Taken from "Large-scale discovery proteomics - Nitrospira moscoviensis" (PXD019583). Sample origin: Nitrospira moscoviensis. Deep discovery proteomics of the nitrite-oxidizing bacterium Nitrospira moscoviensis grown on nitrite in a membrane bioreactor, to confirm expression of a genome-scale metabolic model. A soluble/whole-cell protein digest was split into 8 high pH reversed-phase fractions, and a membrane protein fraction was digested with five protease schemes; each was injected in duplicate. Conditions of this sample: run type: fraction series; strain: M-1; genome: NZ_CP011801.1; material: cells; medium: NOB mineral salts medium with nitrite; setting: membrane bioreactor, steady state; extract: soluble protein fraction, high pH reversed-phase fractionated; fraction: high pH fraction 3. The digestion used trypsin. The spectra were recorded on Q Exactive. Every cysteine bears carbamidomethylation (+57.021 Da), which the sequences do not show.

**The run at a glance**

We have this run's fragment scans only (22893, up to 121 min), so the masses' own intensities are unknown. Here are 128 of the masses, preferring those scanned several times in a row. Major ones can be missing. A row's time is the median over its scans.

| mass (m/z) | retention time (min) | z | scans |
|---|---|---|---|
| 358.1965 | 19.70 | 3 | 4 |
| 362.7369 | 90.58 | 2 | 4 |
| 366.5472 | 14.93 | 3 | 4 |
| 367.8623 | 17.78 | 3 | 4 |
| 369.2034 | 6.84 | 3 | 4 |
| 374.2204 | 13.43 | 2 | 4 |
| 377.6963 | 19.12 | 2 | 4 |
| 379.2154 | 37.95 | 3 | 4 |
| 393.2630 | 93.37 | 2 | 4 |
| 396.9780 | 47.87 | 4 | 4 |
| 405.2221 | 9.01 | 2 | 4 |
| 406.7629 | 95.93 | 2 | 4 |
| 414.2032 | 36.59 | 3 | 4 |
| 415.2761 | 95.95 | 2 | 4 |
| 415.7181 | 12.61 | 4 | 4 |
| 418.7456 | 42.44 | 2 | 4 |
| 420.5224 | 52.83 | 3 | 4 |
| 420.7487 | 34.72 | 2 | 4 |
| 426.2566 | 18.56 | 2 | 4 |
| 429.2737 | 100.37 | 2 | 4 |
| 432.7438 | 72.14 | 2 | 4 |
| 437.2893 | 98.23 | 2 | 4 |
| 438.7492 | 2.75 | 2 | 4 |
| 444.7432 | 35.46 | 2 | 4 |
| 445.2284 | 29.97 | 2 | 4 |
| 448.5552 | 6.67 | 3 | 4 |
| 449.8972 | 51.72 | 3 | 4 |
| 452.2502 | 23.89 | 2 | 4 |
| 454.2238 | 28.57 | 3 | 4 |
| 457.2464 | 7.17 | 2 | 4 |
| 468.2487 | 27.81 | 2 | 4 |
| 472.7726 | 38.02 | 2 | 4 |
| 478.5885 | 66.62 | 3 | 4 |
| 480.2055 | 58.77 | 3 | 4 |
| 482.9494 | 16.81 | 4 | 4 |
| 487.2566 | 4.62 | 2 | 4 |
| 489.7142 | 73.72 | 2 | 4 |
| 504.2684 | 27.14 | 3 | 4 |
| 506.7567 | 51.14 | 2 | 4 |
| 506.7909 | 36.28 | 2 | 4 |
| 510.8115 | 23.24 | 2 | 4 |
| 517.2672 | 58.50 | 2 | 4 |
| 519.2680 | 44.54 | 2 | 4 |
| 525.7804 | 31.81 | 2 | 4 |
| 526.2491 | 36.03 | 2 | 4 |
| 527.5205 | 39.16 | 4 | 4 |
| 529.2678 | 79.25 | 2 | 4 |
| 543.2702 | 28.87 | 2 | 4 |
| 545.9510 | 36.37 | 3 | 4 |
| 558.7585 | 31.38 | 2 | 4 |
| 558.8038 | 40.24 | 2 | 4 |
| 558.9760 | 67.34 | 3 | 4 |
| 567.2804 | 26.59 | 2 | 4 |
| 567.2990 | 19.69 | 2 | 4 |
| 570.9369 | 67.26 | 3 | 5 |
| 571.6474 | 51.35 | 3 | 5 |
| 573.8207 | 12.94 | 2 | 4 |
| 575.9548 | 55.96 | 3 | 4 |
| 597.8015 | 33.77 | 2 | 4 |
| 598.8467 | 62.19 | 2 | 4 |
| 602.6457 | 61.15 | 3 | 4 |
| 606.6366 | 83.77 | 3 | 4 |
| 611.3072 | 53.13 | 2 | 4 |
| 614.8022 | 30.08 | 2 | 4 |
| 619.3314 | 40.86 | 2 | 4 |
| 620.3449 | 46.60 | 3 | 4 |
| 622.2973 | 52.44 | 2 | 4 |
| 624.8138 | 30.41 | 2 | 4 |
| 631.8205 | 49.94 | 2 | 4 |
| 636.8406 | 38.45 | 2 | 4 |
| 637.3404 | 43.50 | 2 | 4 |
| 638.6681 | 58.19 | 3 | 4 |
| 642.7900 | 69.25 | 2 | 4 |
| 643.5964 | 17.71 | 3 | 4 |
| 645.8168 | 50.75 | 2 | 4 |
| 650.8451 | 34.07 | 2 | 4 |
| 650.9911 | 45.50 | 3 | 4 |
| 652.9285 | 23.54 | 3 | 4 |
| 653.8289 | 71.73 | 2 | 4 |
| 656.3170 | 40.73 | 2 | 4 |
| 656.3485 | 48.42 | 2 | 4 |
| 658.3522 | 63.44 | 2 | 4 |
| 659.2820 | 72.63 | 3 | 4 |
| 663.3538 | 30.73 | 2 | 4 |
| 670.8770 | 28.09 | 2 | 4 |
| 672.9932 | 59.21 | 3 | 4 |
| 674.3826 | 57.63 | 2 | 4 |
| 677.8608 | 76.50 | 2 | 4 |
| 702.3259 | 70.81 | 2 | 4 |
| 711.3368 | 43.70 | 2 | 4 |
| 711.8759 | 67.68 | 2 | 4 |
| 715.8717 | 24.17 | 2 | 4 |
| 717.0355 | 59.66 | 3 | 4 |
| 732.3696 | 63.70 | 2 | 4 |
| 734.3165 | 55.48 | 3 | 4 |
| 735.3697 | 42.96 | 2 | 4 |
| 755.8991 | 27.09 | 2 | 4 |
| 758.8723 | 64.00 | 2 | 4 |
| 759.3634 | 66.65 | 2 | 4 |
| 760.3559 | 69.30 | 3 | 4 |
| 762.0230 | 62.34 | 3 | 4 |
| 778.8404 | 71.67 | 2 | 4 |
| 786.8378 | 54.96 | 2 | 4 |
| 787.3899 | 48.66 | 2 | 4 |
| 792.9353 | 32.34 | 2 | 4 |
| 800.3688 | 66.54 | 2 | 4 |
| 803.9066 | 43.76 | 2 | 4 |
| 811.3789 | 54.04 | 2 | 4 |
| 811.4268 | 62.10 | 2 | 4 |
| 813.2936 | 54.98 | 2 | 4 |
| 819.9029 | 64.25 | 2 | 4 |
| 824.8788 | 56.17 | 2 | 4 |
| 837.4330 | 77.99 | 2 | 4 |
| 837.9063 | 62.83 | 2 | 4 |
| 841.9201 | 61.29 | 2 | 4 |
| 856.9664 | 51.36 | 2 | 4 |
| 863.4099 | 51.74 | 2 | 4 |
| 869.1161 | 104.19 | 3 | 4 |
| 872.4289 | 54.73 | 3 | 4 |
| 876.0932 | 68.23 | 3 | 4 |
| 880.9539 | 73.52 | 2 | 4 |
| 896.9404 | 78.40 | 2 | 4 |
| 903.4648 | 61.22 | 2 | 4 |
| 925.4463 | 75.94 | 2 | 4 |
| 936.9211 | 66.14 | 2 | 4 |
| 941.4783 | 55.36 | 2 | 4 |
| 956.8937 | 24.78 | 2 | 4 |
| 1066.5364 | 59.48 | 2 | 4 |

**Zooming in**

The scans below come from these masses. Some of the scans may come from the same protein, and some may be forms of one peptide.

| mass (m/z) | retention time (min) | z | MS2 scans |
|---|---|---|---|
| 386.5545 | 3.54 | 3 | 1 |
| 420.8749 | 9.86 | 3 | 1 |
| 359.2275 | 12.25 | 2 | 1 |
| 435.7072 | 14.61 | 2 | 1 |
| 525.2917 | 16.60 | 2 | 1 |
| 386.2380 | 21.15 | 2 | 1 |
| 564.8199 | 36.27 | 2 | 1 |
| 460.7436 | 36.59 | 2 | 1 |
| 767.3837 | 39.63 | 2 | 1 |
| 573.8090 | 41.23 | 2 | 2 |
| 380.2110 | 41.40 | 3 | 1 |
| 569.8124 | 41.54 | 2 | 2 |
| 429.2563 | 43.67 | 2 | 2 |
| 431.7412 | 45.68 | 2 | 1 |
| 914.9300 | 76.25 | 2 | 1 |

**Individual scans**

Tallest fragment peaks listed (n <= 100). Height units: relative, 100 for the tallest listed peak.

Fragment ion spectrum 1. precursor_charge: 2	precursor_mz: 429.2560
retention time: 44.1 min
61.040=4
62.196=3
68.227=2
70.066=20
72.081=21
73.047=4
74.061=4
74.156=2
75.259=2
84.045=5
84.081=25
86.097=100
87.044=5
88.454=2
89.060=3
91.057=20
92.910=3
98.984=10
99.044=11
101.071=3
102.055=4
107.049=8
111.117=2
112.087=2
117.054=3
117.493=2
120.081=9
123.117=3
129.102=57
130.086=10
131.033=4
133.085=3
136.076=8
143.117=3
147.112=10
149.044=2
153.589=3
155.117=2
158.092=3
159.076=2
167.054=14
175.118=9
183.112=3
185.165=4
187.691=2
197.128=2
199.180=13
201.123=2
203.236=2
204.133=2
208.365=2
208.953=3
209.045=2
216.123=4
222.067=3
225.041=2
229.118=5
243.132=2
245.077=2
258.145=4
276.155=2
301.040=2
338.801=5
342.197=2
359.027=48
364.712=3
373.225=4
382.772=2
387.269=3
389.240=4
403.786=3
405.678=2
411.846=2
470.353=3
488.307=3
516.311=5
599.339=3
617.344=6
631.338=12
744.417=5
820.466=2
Putative peptide: LLDEIVR
Match probability: 98%
Source protein: Methionine synthase (metH, A0A0K2GCU2)
Assigned peaks: imm. L/I (86.097), imm. V (72.081), a(2) (199.180), y(5) (631.338), y(1) (175.118), y(4) (516.311), imm. E-H2O (84.045), y(6) (744.417), imm. E (102.055), y(3) (387.269), y(1)-NH3 (158.092), imm. R-NH3 (112.087), b(3) (342.197)

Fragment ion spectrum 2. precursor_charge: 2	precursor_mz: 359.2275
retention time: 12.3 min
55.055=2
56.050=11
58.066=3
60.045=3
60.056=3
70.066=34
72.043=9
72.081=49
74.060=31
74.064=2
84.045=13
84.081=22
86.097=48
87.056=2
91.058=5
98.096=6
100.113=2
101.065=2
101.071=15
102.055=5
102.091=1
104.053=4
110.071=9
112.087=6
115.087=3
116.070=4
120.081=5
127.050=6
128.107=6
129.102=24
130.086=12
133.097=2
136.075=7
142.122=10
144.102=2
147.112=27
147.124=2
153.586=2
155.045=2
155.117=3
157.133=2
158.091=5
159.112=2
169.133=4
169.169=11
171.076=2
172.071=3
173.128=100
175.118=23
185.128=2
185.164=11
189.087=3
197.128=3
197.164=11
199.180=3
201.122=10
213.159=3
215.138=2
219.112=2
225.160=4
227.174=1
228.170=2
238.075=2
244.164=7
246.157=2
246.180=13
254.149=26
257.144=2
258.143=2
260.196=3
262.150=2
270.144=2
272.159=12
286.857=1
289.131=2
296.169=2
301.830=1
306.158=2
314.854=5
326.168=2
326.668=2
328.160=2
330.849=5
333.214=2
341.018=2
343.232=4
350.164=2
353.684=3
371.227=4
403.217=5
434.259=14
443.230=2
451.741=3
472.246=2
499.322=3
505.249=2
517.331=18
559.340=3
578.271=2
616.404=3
Putative peptide: TVGTLVK
Match probability: 90%
Source protein: Putative Peptidase M16 (NITMOv2_4603, A0A0K2GJ59)
Assigned peaks: a(2) (173.128), imm. V (72.081), imm. L/I (86.097), a(1) (74.060), y(1) (147.112), internal GTL-H2O (254.149), y(1)-H2O (129.102), imm. K-NH3 (84.081), y(5) (517.331), y(2) (246.180), y(1)-NH3 (130.086), internal GTL (272.159), internal LV-CO (185.164), b(2) (201.122), internal VGTL (371.227), y(5)-H2O (499.322), y(6) (616.404), internal TL-H2O (197.128), internal LV (213.159), y(2)-H2O (228.170), internal TL (215.138), b(3) (258.143)

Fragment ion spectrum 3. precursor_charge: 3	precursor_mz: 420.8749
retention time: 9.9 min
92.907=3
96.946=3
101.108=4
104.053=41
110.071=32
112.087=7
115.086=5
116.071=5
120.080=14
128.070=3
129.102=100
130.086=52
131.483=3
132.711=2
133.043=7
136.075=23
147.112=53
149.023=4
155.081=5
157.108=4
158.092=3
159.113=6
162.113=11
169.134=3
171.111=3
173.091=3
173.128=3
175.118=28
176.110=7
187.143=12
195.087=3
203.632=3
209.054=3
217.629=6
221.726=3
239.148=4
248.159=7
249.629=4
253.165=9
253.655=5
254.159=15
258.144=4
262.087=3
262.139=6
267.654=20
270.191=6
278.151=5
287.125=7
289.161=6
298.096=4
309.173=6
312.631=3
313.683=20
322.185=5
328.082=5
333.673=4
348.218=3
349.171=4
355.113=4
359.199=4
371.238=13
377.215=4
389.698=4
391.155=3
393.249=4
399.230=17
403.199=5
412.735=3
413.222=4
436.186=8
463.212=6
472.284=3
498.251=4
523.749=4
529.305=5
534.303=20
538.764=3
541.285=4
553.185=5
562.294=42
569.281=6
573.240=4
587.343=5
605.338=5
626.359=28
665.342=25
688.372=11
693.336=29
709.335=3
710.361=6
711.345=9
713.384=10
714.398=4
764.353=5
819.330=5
Putative peptide: TLRYPGHCEK
Match probability: 99%
Source protein: Saccharopine dehydrogenase (NITMOv2_4412, A0A0K2GJI1)
Assigned peaks: y(1)-H2O (129.102), y(1) (147.112), y(1)-NH3 (130.086), imm. H (110.071), imm. Y (136.075), b(4)++ (267.654), b(4) (534.303), b(3) (371.238), a(2) (187.143), b(6) (688.372), y(3) (436.186), imm. C(cam) (133.043), y(4)++ (287.125), imm. R-NH3 (112.087), y(4) (573.240), b(7)++ (413.222), y(2)-H2O (258.144), imm. K (101.108), y(8)++ (523.749)

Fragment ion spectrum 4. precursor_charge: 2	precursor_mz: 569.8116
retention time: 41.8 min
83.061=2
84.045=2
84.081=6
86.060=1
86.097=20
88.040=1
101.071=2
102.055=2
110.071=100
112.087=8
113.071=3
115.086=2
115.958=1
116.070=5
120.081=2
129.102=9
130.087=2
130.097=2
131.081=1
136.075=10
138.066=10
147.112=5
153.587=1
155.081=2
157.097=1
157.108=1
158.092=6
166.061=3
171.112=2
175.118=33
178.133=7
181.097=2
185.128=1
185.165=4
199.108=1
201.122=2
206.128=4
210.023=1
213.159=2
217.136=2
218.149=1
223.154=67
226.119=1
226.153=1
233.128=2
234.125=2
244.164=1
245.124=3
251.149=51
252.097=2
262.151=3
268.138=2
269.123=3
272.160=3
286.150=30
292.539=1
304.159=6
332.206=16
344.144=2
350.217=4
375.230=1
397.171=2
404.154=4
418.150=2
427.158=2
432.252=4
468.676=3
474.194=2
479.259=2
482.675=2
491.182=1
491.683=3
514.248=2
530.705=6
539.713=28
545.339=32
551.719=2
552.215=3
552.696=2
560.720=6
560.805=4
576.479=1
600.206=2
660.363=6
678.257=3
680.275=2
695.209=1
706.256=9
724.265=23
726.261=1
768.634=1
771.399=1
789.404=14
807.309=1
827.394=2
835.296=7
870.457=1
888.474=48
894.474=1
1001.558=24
Putative peptide: HLVEDLGLSR
Match probability: 99%
Source protein: Saccharopine dehydrogenase (NITMOv2_4412, A0A0K2GJI1)
Assigned peaks: imm. H (110.071), a(2) (223.154), b(2) (251.149), y(8) (888.474), y(1) (175.118), y(5) (545.339), y(9) (1001.558), imm. L/I (86.097), b(3)-H2O (332.206), y(7) (789.404), imm. R-NH3 (112.087), y(6) (660.363), y(1)-NH3 (158.092), y(4) (432.252), p-H2O++ (560.805), b(3) (350.217), internal LV-CO (185.165), y(2)-NH3 (245.124), y(2) (262.151), internal LG (171.112), internal LV (213.159), imm. E (102.055), imm. E-H2O (84.045), internal LS (201.122), b(4) (479.259), internal VED (344.144), y(1)-H2O (157.108), y(8)-H2O (870.457), y(7)-H2O (771.399), y(3) (375.230), imm. D (88.040)

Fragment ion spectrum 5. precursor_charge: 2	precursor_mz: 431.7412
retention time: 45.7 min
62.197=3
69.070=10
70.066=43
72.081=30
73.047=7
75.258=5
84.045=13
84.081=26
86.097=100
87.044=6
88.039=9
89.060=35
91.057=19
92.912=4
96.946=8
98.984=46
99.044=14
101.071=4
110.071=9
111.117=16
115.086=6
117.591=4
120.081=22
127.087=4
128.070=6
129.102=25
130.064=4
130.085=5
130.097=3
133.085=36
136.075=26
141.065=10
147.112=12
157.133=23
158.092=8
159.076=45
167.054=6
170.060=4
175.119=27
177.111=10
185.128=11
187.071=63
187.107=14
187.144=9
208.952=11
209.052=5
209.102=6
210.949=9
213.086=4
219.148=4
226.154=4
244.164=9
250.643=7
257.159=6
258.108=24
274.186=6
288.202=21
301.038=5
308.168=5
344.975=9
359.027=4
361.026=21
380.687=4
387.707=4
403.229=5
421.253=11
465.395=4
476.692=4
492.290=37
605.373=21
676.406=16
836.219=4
Putative peptide: DAALAFVR
Match probability: 99%
Source protein: Peptidase M24 (NITMOv2_0188, A0A0K2G6Q5)
Assigned peaks: imm. L/I (86.097), b(2) (187.071), a(2) (159.076), y(4) (492.290), imm. V (72.081), y(1) (175.119), b(3) (258.108), internal AL-CO (157.133), imm. F (120.081), y(5) (605.373), y(6) (676.406), y(3) (421.253), internal AL (185.128), a(1) (88.039), y(1)-NH3 (158.092), y(2)-NH3 (257.159), y(2) (274.186), internal ALAF (403.229)

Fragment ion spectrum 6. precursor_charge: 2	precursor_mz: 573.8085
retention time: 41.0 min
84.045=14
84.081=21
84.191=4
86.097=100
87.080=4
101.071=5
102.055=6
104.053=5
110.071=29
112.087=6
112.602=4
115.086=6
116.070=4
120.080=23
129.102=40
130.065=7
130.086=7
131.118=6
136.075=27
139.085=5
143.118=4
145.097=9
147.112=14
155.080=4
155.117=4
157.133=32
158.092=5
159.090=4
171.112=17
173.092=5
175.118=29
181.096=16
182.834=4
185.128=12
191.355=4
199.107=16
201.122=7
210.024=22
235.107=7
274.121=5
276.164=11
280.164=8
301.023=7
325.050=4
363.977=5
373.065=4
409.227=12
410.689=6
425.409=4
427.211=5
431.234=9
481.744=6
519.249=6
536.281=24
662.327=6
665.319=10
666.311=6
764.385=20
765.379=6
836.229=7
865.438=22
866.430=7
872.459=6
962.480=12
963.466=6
Putative peptide: AIPTVEPYTR
Match probability: 99%
Source protein: Methionine synthase (metH, A0A0K2GCU2)
Assigned peaks: imm. L/I (86.097), a(2) (157.133), y(1) (175.118), imm. Y (136.075), y(4) (536.281), y(7) (865.438), y(6) (764.385), internal PT-CO (171.112), internal PT-H2O (181.096), internal PT (199.107), imm. E-H2O (84.045), b(2) (185.128), y(8) (962.480), y(2) (276.164), y(5) (665.319), internal TV (201.122), y(4)-NH3 (519.249), y(8)++ (481.744), imm. R-NH3 (112.087), imm. E (102.055), internal PTVE (427.211), y(1)-NH3 (158.092)

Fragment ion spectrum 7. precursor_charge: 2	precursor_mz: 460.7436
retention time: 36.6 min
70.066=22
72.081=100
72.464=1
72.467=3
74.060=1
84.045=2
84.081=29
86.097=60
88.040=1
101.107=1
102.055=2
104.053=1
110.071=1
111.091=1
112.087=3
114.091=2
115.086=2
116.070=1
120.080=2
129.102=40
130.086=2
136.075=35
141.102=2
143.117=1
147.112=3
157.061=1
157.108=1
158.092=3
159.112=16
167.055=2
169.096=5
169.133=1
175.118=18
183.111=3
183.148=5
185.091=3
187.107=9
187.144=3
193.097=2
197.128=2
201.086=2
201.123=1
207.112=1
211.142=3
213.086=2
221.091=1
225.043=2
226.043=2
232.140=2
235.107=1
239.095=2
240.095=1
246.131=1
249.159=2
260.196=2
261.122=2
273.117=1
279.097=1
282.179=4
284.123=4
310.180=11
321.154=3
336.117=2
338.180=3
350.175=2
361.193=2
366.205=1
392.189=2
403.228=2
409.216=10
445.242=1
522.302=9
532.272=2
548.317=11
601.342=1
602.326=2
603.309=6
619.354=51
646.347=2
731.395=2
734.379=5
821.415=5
Putative peptide: VSDPLAYR
Match probability: 99%
Source protein: Peptidase M24 (NITMOv2_0188, A0A0K2G6Q5)
Assigned peaks: imm. V (72.081), imm. L/I (86.097), y(5) (619.354), imm. Y (136.075), imm. P (70.066), y(1) (175.118), a(2) (159.112), y(5)++ (310.180), y(3) (409.216), b(2) (187.107), y(4) (522.302), internal PL-CO (183.148), b(2)-H2O (169.096), y(7) (821.415), y(6) (734.379), b(3)-H2O (284.123), internal PLA (282.179), internal DP-CO (185.091), y(2)-NH3 (321.154), internal PL (211.142), imm. R-NH3 (112.087), y(1)-NH3 (158.092), y(2) (338.180), y(5)-NH3 (602.326), internal DP (213.086), y(3)-NH3 (392.189), internal AY (235.107), internal AY-CO (207.112), y(1)-H2O (157.108), imm. D (88.040), internal PLAY (445.242)

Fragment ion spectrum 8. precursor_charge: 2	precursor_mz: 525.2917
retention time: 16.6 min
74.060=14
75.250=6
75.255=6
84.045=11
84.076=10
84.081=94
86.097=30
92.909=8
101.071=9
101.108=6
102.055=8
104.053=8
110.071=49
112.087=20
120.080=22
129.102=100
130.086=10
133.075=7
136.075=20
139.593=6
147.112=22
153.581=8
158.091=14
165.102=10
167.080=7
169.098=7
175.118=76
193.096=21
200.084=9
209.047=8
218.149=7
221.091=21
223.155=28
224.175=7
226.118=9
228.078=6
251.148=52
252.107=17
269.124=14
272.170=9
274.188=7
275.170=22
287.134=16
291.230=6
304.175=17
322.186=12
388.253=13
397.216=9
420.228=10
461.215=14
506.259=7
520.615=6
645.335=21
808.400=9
Putative peptide: KIYPQCIK
Match probability: 80%
Source protein: Saccharopine dehydrogenase (NITMOv2_4412, A0A0K2GJI1), if the peptide is right
Assigned peaks: y(1)-H2O (129.102), imm. K-NH3 (84.081), imm. L/I (86.097), y(1) (147.112), y(5) (645.335), imm. Y (136.075), imm. Q-NH3 (84.045), y(1)-NH3 (130.086), y(3) (420.228), imm. Q (101.071), y(6) (808.400), b(2)-H2O (224.175), a(1) (101.108)

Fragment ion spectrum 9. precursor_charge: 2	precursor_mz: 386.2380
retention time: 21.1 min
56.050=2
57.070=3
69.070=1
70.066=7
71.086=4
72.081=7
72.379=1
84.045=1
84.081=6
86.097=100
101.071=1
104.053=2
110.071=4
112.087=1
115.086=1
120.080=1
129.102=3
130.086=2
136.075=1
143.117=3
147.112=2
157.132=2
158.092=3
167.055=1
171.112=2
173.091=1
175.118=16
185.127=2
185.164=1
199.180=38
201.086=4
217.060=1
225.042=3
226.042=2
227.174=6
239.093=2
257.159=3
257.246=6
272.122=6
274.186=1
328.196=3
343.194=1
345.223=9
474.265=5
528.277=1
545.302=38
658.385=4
Putative peptide: LIAEAVR
Match probability: 99%
Source protein: Methionine synthase (metH, A0A0K2GCU2)
Assigned peaks: imm. L/I (86.097), a(2) (199.180), y(5) (545.302), y(1) (175.118), y(3) (345.223), imm. V (72.081), b(2) (227.174), internal AEA (272.122), y(4) (474.265), internal AE (201.086), y(6) (658.385), y(1)-NH3 (158.092), y(2)-NH3 (257.159), y(3)-NH3 (328.196), internal AV-CO (143.117), internal IA-CO (157.132), internal AV (171.112), internal IA (185.127), y(5)-NH3 (528.277), internal AE-CO (173.091), imm. R-NH3 (112.087), imm. E-H2O (84.045), y(2) (274.186)

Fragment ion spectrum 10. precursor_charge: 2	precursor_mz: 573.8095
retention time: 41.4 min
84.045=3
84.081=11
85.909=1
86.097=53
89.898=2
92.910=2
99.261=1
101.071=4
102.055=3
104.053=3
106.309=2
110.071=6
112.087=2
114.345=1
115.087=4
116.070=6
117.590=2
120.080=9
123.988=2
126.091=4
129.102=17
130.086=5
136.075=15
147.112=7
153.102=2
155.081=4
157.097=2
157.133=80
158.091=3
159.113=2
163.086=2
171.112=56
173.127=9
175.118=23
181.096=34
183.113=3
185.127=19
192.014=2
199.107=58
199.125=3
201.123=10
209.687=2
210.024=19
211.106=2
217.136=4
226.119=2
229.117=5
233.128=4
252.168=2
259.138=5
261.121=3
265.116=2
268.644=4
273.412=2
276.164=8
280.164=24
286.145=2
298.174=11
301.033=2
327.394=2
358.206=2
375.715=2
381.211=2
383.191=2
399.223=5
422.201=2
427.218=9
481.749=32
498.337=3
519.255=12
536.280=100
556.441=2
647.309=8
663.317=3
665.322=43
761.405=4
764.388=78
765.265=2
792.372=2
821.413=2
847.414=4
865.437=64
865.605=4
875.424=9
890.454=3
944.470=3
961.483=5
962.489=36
Same precursor as scan 6 and at about the same time. Shared peaks include scan 6's y(1), y(2), y(4), y(5), y(6), y(7), y(8) and y(8)++.
Putative peptide: AIPTVEPYTR
Match probability: 99%
Source protein: Methionine synthase (metH, A0A0K2GCU2)
Assigned peaks: y(4) (536.280), a(2) (157.133), y(6) (764.388), y(7) (865.437), internal PT (199.107), internal PT-CO (171.112), imm. L/I (86.097), y(5) (665.322), y(8) (962.489), internal PT-H2O (181.096), y(8)++ (481.749), internal PTV-H2O (280.164), y(1) (175.118), b(2) (185.127), imm. Y (136.075), y(4)-NH3 (519.255), internal PTV (298.174), internal TV (201.123), internal PTVE (427.218), internal TV-CO (173.127), y(2) (276.164), y(5)-H2O (647.309), y(2)-NH3 (259.138), internal VE (229.117), internal PY-CO (233.128), y(8)-H2O (944.470), imm. E (102.055), y(1)-NH3 (158.091), internal TV-H2O (183.113), imm. E-H2O (84.045), internal PY (261.121), internal VE-H2O (211.106), y(3)-NH3 (422.201), imm. R-NH3 (112.087), internal YT (265.116)

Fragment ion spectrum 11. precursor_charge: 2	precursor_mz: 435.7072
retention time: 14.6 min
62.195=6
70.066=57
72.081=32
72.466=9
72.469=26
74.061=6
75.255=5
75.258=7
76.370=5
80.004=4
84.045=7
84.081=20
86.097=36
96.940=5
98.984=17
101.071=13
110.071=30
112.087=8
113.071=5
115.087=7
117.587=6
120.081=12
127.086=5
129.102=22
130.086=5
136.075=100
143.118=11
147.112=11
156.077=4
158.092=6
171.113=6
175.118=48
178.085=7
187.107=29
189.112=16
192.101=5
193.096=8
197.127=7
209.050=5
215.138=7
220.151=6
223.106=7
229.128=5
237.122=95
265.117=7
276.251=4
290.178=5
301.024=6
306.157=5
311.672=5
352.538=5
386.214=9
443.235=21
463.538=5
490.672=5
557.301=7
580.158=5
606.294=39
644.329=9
Putative peptide: TYYGPNR
Match probability: 90%
Source protein: Putative Peptidase M16 (NITMOv2_4603, A0A0K2GJ59)
Assigned peaks: imm. Y (136.075), a(2) (237.122), imm. P (70.066), y(1) (175.118), y(5) (606.294), y(4) (443.235), y(3) (386.214), imm. R-NH3 (112.087), b(2) (265.117), y(1)-NH3 (158.092), a(1) (74.061)

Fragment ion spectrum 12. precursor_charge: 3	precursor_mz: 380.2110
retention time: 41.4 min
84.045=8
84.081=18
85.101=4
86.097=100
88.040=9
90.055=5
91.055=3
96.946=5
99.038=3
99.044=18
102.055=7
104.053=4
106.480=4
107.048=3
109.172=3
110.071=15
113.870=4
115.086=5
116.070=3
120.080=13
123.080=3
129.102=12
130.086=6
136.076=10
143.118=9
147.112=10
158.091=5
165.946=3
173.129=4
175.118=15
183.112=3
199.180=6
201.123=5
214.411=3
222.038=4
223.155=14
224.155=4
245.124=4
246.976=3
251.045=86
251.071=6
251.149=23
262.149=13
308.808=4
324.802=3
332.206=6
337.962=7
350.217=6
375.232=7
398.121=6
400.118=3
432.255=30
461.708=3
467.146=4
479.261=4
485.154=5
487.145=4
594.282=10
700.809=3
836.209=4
The same neutral mass as scan 4, at another charge and at about the same time. Shared peaks include that scan's b(2), b(3), b(4), y(1), y(2), y(3) and y(4).
Putative peptide: HLVEDLGLSR
Match probability: 99%
Source protein: Saccharopine dehydrogenase (NITMOv2_4412, A0A0K2GJI1)
Assigned peaks: imm. L/I (86.097), y(4) (432.255), b(2) (251.149), imm. H (110.071), y(1) (175.118), a(2) (223.155), y(2) (262.149), b(5) (594.282), imm. D (88.040), imm. E-H2O (84.045), y(3) (375.232), imm. E (102.055), b(3)-H2O (332.206), b(3) (350.217), internal LS (201.123), y(1)-NH3 (158.091), a(2) isotope (224.155), b(4) (479.261), y(2)-NH3 (245.124), internal LS-CO (173.129), internal LS-H2O (183.112)

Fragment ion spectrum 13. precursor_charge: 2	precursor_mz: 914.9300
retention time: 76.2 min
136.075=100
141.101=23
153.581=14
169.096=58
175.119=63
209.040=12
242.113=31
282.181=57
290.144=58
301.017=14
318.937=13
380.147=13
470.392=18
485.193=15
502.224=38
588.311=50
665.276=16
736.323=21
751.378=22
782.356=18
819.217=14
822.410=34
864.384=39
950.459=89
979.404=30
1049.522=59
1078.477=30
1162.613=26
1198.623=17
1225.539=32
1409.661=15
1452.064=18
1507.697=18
Putative peptide: GTTYDELVQAYGEQVR
Match probability: 90%
Source protein: Methionine synthase (metH, A0A0K2GCU2)
Assigned peaks: imm. Y (136.075), y(8) (950.459), y(1) (175.119), y(9) (1049.522), y(5) (588.311), y(7) (822.410), b(3)-H2O (242.113), y(10) (1162.613), y(6) (751.378), internal TYD (380.147)
Probable co-eluting peptide: TGYPALFVDQAYPDDR [z=2] - y(2) (290.144), y(4) (502.224), y(6) (736.323), y(7) (864.384), y(8) (979.404), y(9) (1078.477), y(10) (1225.539), y(12) (1409.661)

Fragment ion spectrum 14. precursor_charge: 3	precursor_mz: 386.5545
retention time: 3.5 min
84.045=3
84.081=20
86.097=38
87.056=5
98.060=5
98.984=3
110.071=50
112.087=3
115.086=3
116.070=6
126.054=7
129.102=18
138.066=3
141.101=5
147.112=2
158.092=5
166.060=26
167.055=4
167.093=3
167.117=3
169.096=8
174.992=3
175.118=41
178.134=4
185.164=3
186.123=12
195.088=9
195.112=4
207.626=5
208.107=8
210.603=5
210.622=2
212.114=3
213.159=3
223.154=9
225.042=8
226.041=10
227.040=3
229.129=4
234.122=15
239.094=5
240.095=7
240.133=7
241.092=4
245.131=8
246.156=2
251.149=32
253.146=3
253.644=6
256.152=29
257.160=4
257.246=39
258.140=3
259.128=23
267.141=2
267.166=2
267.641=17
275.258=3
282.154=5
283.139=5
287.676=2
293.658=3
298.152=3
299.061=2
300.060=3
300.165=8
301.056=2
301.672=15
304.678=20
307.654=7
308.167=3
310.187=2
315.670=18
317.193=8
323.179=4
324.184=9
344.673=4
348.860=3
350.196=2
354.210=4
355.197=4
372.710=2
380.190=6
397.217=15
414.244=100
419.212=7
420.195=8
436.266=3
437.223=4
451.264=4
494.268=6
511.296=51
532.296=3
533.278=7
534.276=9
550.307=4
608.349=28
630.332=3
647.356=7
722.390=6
Putative peptide: IHGKNPPPAAR
Match probability: 99%
Source protein: Iron-containing redox enzyme family protein (NITMOv2_2372, A0A0K2GDV4)
Assigned peaks: y(4) (414.244), y(5) (511.296), imm. H (110.071), y(1) (175.118), imm. L/I (86.097), b(2) (251.149), y(5)++ (256.152), y(6) (608.349), y(6)++ (304.678), imm. K-NH3 (84.081), b(6)-NH3++ (315.670), y(4)-NH3 (397.217), internal GK (186.123), a(2) (223.154), internal HG (195.088), b(6)++ (324.184), y(3)-NH3 (300.165), y(3) (317.193), internal PA (169.096), b(5)-NH3 (533.278), b(6) (647.356), internal PAA (240.133), y(5)-NH3 (494.268), y(7) (722.390), internal PA-CO (141.101), y(1)-NH3 (158.092), imm. N (87.056), y(4)++ (207.626), y(2)-NH3 (229.129), internal PP (195.112), internal HGK (323.179), b(5) (550.307), internal HGKN (437.223), b(3) (308.167), b(5)-H2O (532.296), b(4) (436.266), internal PP-CO (167.117), internal HG-CO (167.093), y(10)+++ (348.860), imm. R-NH3 (112.087), b(6)-NH3 (630.332), y(2) (246.156), b(7)++ (372.710), b(5)-NH3++ (267.141)

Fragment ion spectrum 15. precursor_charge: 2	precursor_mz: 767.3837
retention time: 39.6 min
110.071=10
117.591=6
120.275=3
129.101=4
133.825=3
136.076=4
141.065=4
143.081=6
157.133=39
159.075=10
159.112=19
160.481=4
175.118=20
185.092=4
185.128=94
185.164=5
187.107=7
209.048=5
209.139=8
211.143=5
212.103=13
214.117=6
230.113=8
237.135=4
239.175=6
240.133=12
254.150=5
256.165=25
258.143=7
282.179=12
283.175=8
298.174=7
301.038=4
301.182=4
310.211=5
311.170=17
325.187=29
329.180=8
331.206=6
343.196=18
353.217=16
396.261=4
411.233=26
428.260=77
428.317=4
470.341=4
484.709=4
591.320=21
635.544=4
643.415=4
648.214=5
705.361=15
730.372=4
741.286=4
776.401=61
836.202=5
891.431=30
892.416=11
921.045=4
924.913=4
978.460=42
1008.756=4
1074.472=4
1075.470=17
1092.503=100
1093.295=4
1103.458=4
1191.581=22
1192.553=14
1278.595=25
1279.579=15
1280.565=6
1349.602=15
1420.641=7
Putative peptide: IAASVNSDANYPGVR
Match probability: 99%
Source protein: Putative Peptidase M16 (NITMOv2_4603, A0A0K2GJ59)
Assigned peaks: y(10) (1092.503), b(2) (185.128), y(4) (428.260), y(7) (776.401), y(9) (978.460), a(2) (157.133), y(8) (891.431), b(4)-H2O (325.187), y(4)-NH3 (411.233), b(3) (256.165), y(12) (1278.595), y(5) (591.320), y(1) (175.118), internal SV-CO (159.112), b(4) (343.196), y(10)-NH3 (1075.470), y(6) (705.361), internal AAS-H2O (212.103), internal ASV-H2O (240.133), internal AS (159.075), internal AASV (329.180), internal AAS (230.113), internal SV (187.107), internal ASV (258.143), y(3) (331.206), internal AA (143.081), internal VN (214.117), internal PGV (254.150), internal AS-H2O (141.065), imm. Y (136.076)

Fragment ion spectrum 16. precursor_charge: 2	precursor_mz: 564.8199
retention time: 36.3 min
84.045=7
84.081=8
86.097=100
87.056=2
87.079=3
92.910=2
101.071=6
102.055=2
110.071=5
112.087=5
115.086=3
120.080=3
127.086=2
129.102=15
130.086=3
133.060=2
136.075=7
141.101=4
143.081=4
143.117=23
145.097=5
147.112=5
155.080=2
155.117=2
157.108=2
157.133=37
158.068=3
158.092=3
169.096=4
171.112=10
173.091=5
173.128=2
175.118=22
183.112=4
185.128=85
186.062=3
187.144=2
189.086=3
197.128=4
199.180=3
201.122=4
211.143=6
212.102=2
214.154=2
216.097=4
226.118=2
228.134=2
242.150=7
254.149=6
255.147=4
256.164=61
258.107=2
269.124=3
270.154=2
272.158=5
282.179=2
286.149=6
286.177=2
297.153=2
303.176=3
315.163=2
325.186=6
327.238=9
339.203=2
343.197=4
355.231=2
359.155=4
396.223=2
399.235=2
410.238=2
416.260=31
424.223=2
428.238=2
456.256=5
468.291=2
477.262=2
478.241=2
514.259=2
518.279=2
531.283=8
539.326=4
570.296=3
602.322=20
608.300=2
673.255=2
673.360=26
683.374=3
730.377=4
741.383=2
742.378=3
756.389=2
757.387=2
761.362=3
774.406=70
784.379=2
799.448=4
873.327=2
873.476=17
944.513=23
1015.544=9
Putative peptide: IAAVTAADIQR
Match probability: 99%
Source protein: Putative Peptidase M16 (NITMOv2_4603, A0A0K2GJ59)
Assigned peaks: imm. L/I (86.097), b(2) (185.128), y(7) (774.406), b(3) (256.164), a(2) (157.133), y(3) (416.260), y(6) (673.360), y(9) (944.513), y(1) (175.118), y(5) (602.322), y(8) (873.476), y(10) (1015.544), a(4) (327.238), y(4) (531.283), imm. Q-NH3 (84.045), internal IQ (242.150), y(2)-NH3 (286.149), imm. Q (101.071), internal TA (173.091), imm. R-NH3 (112.087), internal TA-CO (145.097), internal AA (143.081), internal TAAD (359.155), internal VT (201.122), internal AAVT (343.197), internal VT-H2O (183.112), y(2) (303.176), y(1)-NH3 (158.092), internal AA-CO (115.086), b(4) (355.231), y(7)-NH3 (757.387), internal IQ-CO (214.154), y(1)-H2O (157.108), y(8)-H2O++ (428.238), internal TA-H2O (155.080), y(3)-NH3 (399.235), internal VT-CO (173.128), internal AAD (258.107), y(4)-NH3 (514.259)
Probable co-eluting peptide: IGTLSDAPPVR [z=2] - b(2) (171.112), b(3) (272.158), y(4) (468.291), y(5) (539.326), y(7) (741.383)

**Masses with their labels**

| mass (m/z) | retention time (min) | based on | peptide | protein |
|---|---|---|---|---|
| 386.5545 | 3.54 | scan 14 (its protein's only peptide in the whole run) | IHGKNPPPAAR | Iron-containing redox enzyme family protein (A0A0K2GDV4) (rests on one peptide) |
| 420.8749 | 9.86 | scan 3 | TLRYPGHCEK | Saccharopine dehydrogenase (A0A0K2GJI1) |
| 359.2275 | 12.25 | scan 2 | TVGTLVK | Putative Peptidase M16 (A0A0K2GJ59) |
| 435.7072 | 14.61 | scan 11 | TYYGPNR | Putative Peptidase M16 (A0A0K2GJ59) |
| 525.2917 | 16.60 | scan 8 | KIYPQCIK (uncertain) | Saccharopine dehydrogenase (A0A0K2GJI1), if the peptide is right |
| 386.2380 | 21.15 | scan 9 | LIAEAVR | metH |
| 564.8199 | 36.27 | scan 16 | IAAVTAADIQR | Putative Peptidase M16 (A0A0K2GJ59) |
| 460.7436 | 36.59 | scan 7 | VSDPLAYR | Peptidase M24 (A0A0K2G6Q5) |
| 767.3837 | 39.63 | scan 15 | IAASVNSDANYPGVR | Putative Peptidase M16 (A0A0K2GJ59) |
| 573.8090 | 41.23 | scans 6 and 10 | AIPTVEPYTR | metH |
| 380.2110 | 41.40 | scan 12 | HLVEDLGLSR | Saccharopine dehydrogenase (A0A0K2GJI1) |
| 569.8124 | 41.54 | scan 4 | HLVEDLGLSR | Saccharopine dehydrogenase (A0A0K2GJI1) |
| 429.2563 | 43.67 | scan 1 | LLDEIVR | metH |
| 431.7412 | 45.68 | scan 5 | DAALAFVR | Peptidase M24 (A0A0K2G6Q5) |
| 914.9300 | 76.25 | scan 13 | GTTYDELVQAYGEQVR | metH |

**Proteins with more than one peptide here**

- Scans 1, 6, 9, 10 and 13: 4 peptides of Methionine synthase (metH, A0A0K2GCU2). These scans cover residues 154-169, 324-330, 336-345 and 987-993 of its 1232 residues.
- Scans 2, 11, 15 and 16: 4 peptides of Putative Peptidase M16 (NITMOv2_4603, A0A0K2GJ59). These scans cover residues 291-297, 396-410, 496-506 and 518-524 of its 543 residues.
- Scans 3, 4 and 12: 2 peptides of Saccharopine dehydrogenase (NITMOv2_4412, A0A0K2GJI1). These scans cover residues 40-49 and 238-247 of its 362 residues. Scan 8 may belong here too.
- Scans 5 and 7: 2 peptides of Peptidase M24 (NITMOv2_0188, A0A0K2G6Q5). These scans cover residues 36-43 and 287-294 of its 403 residues.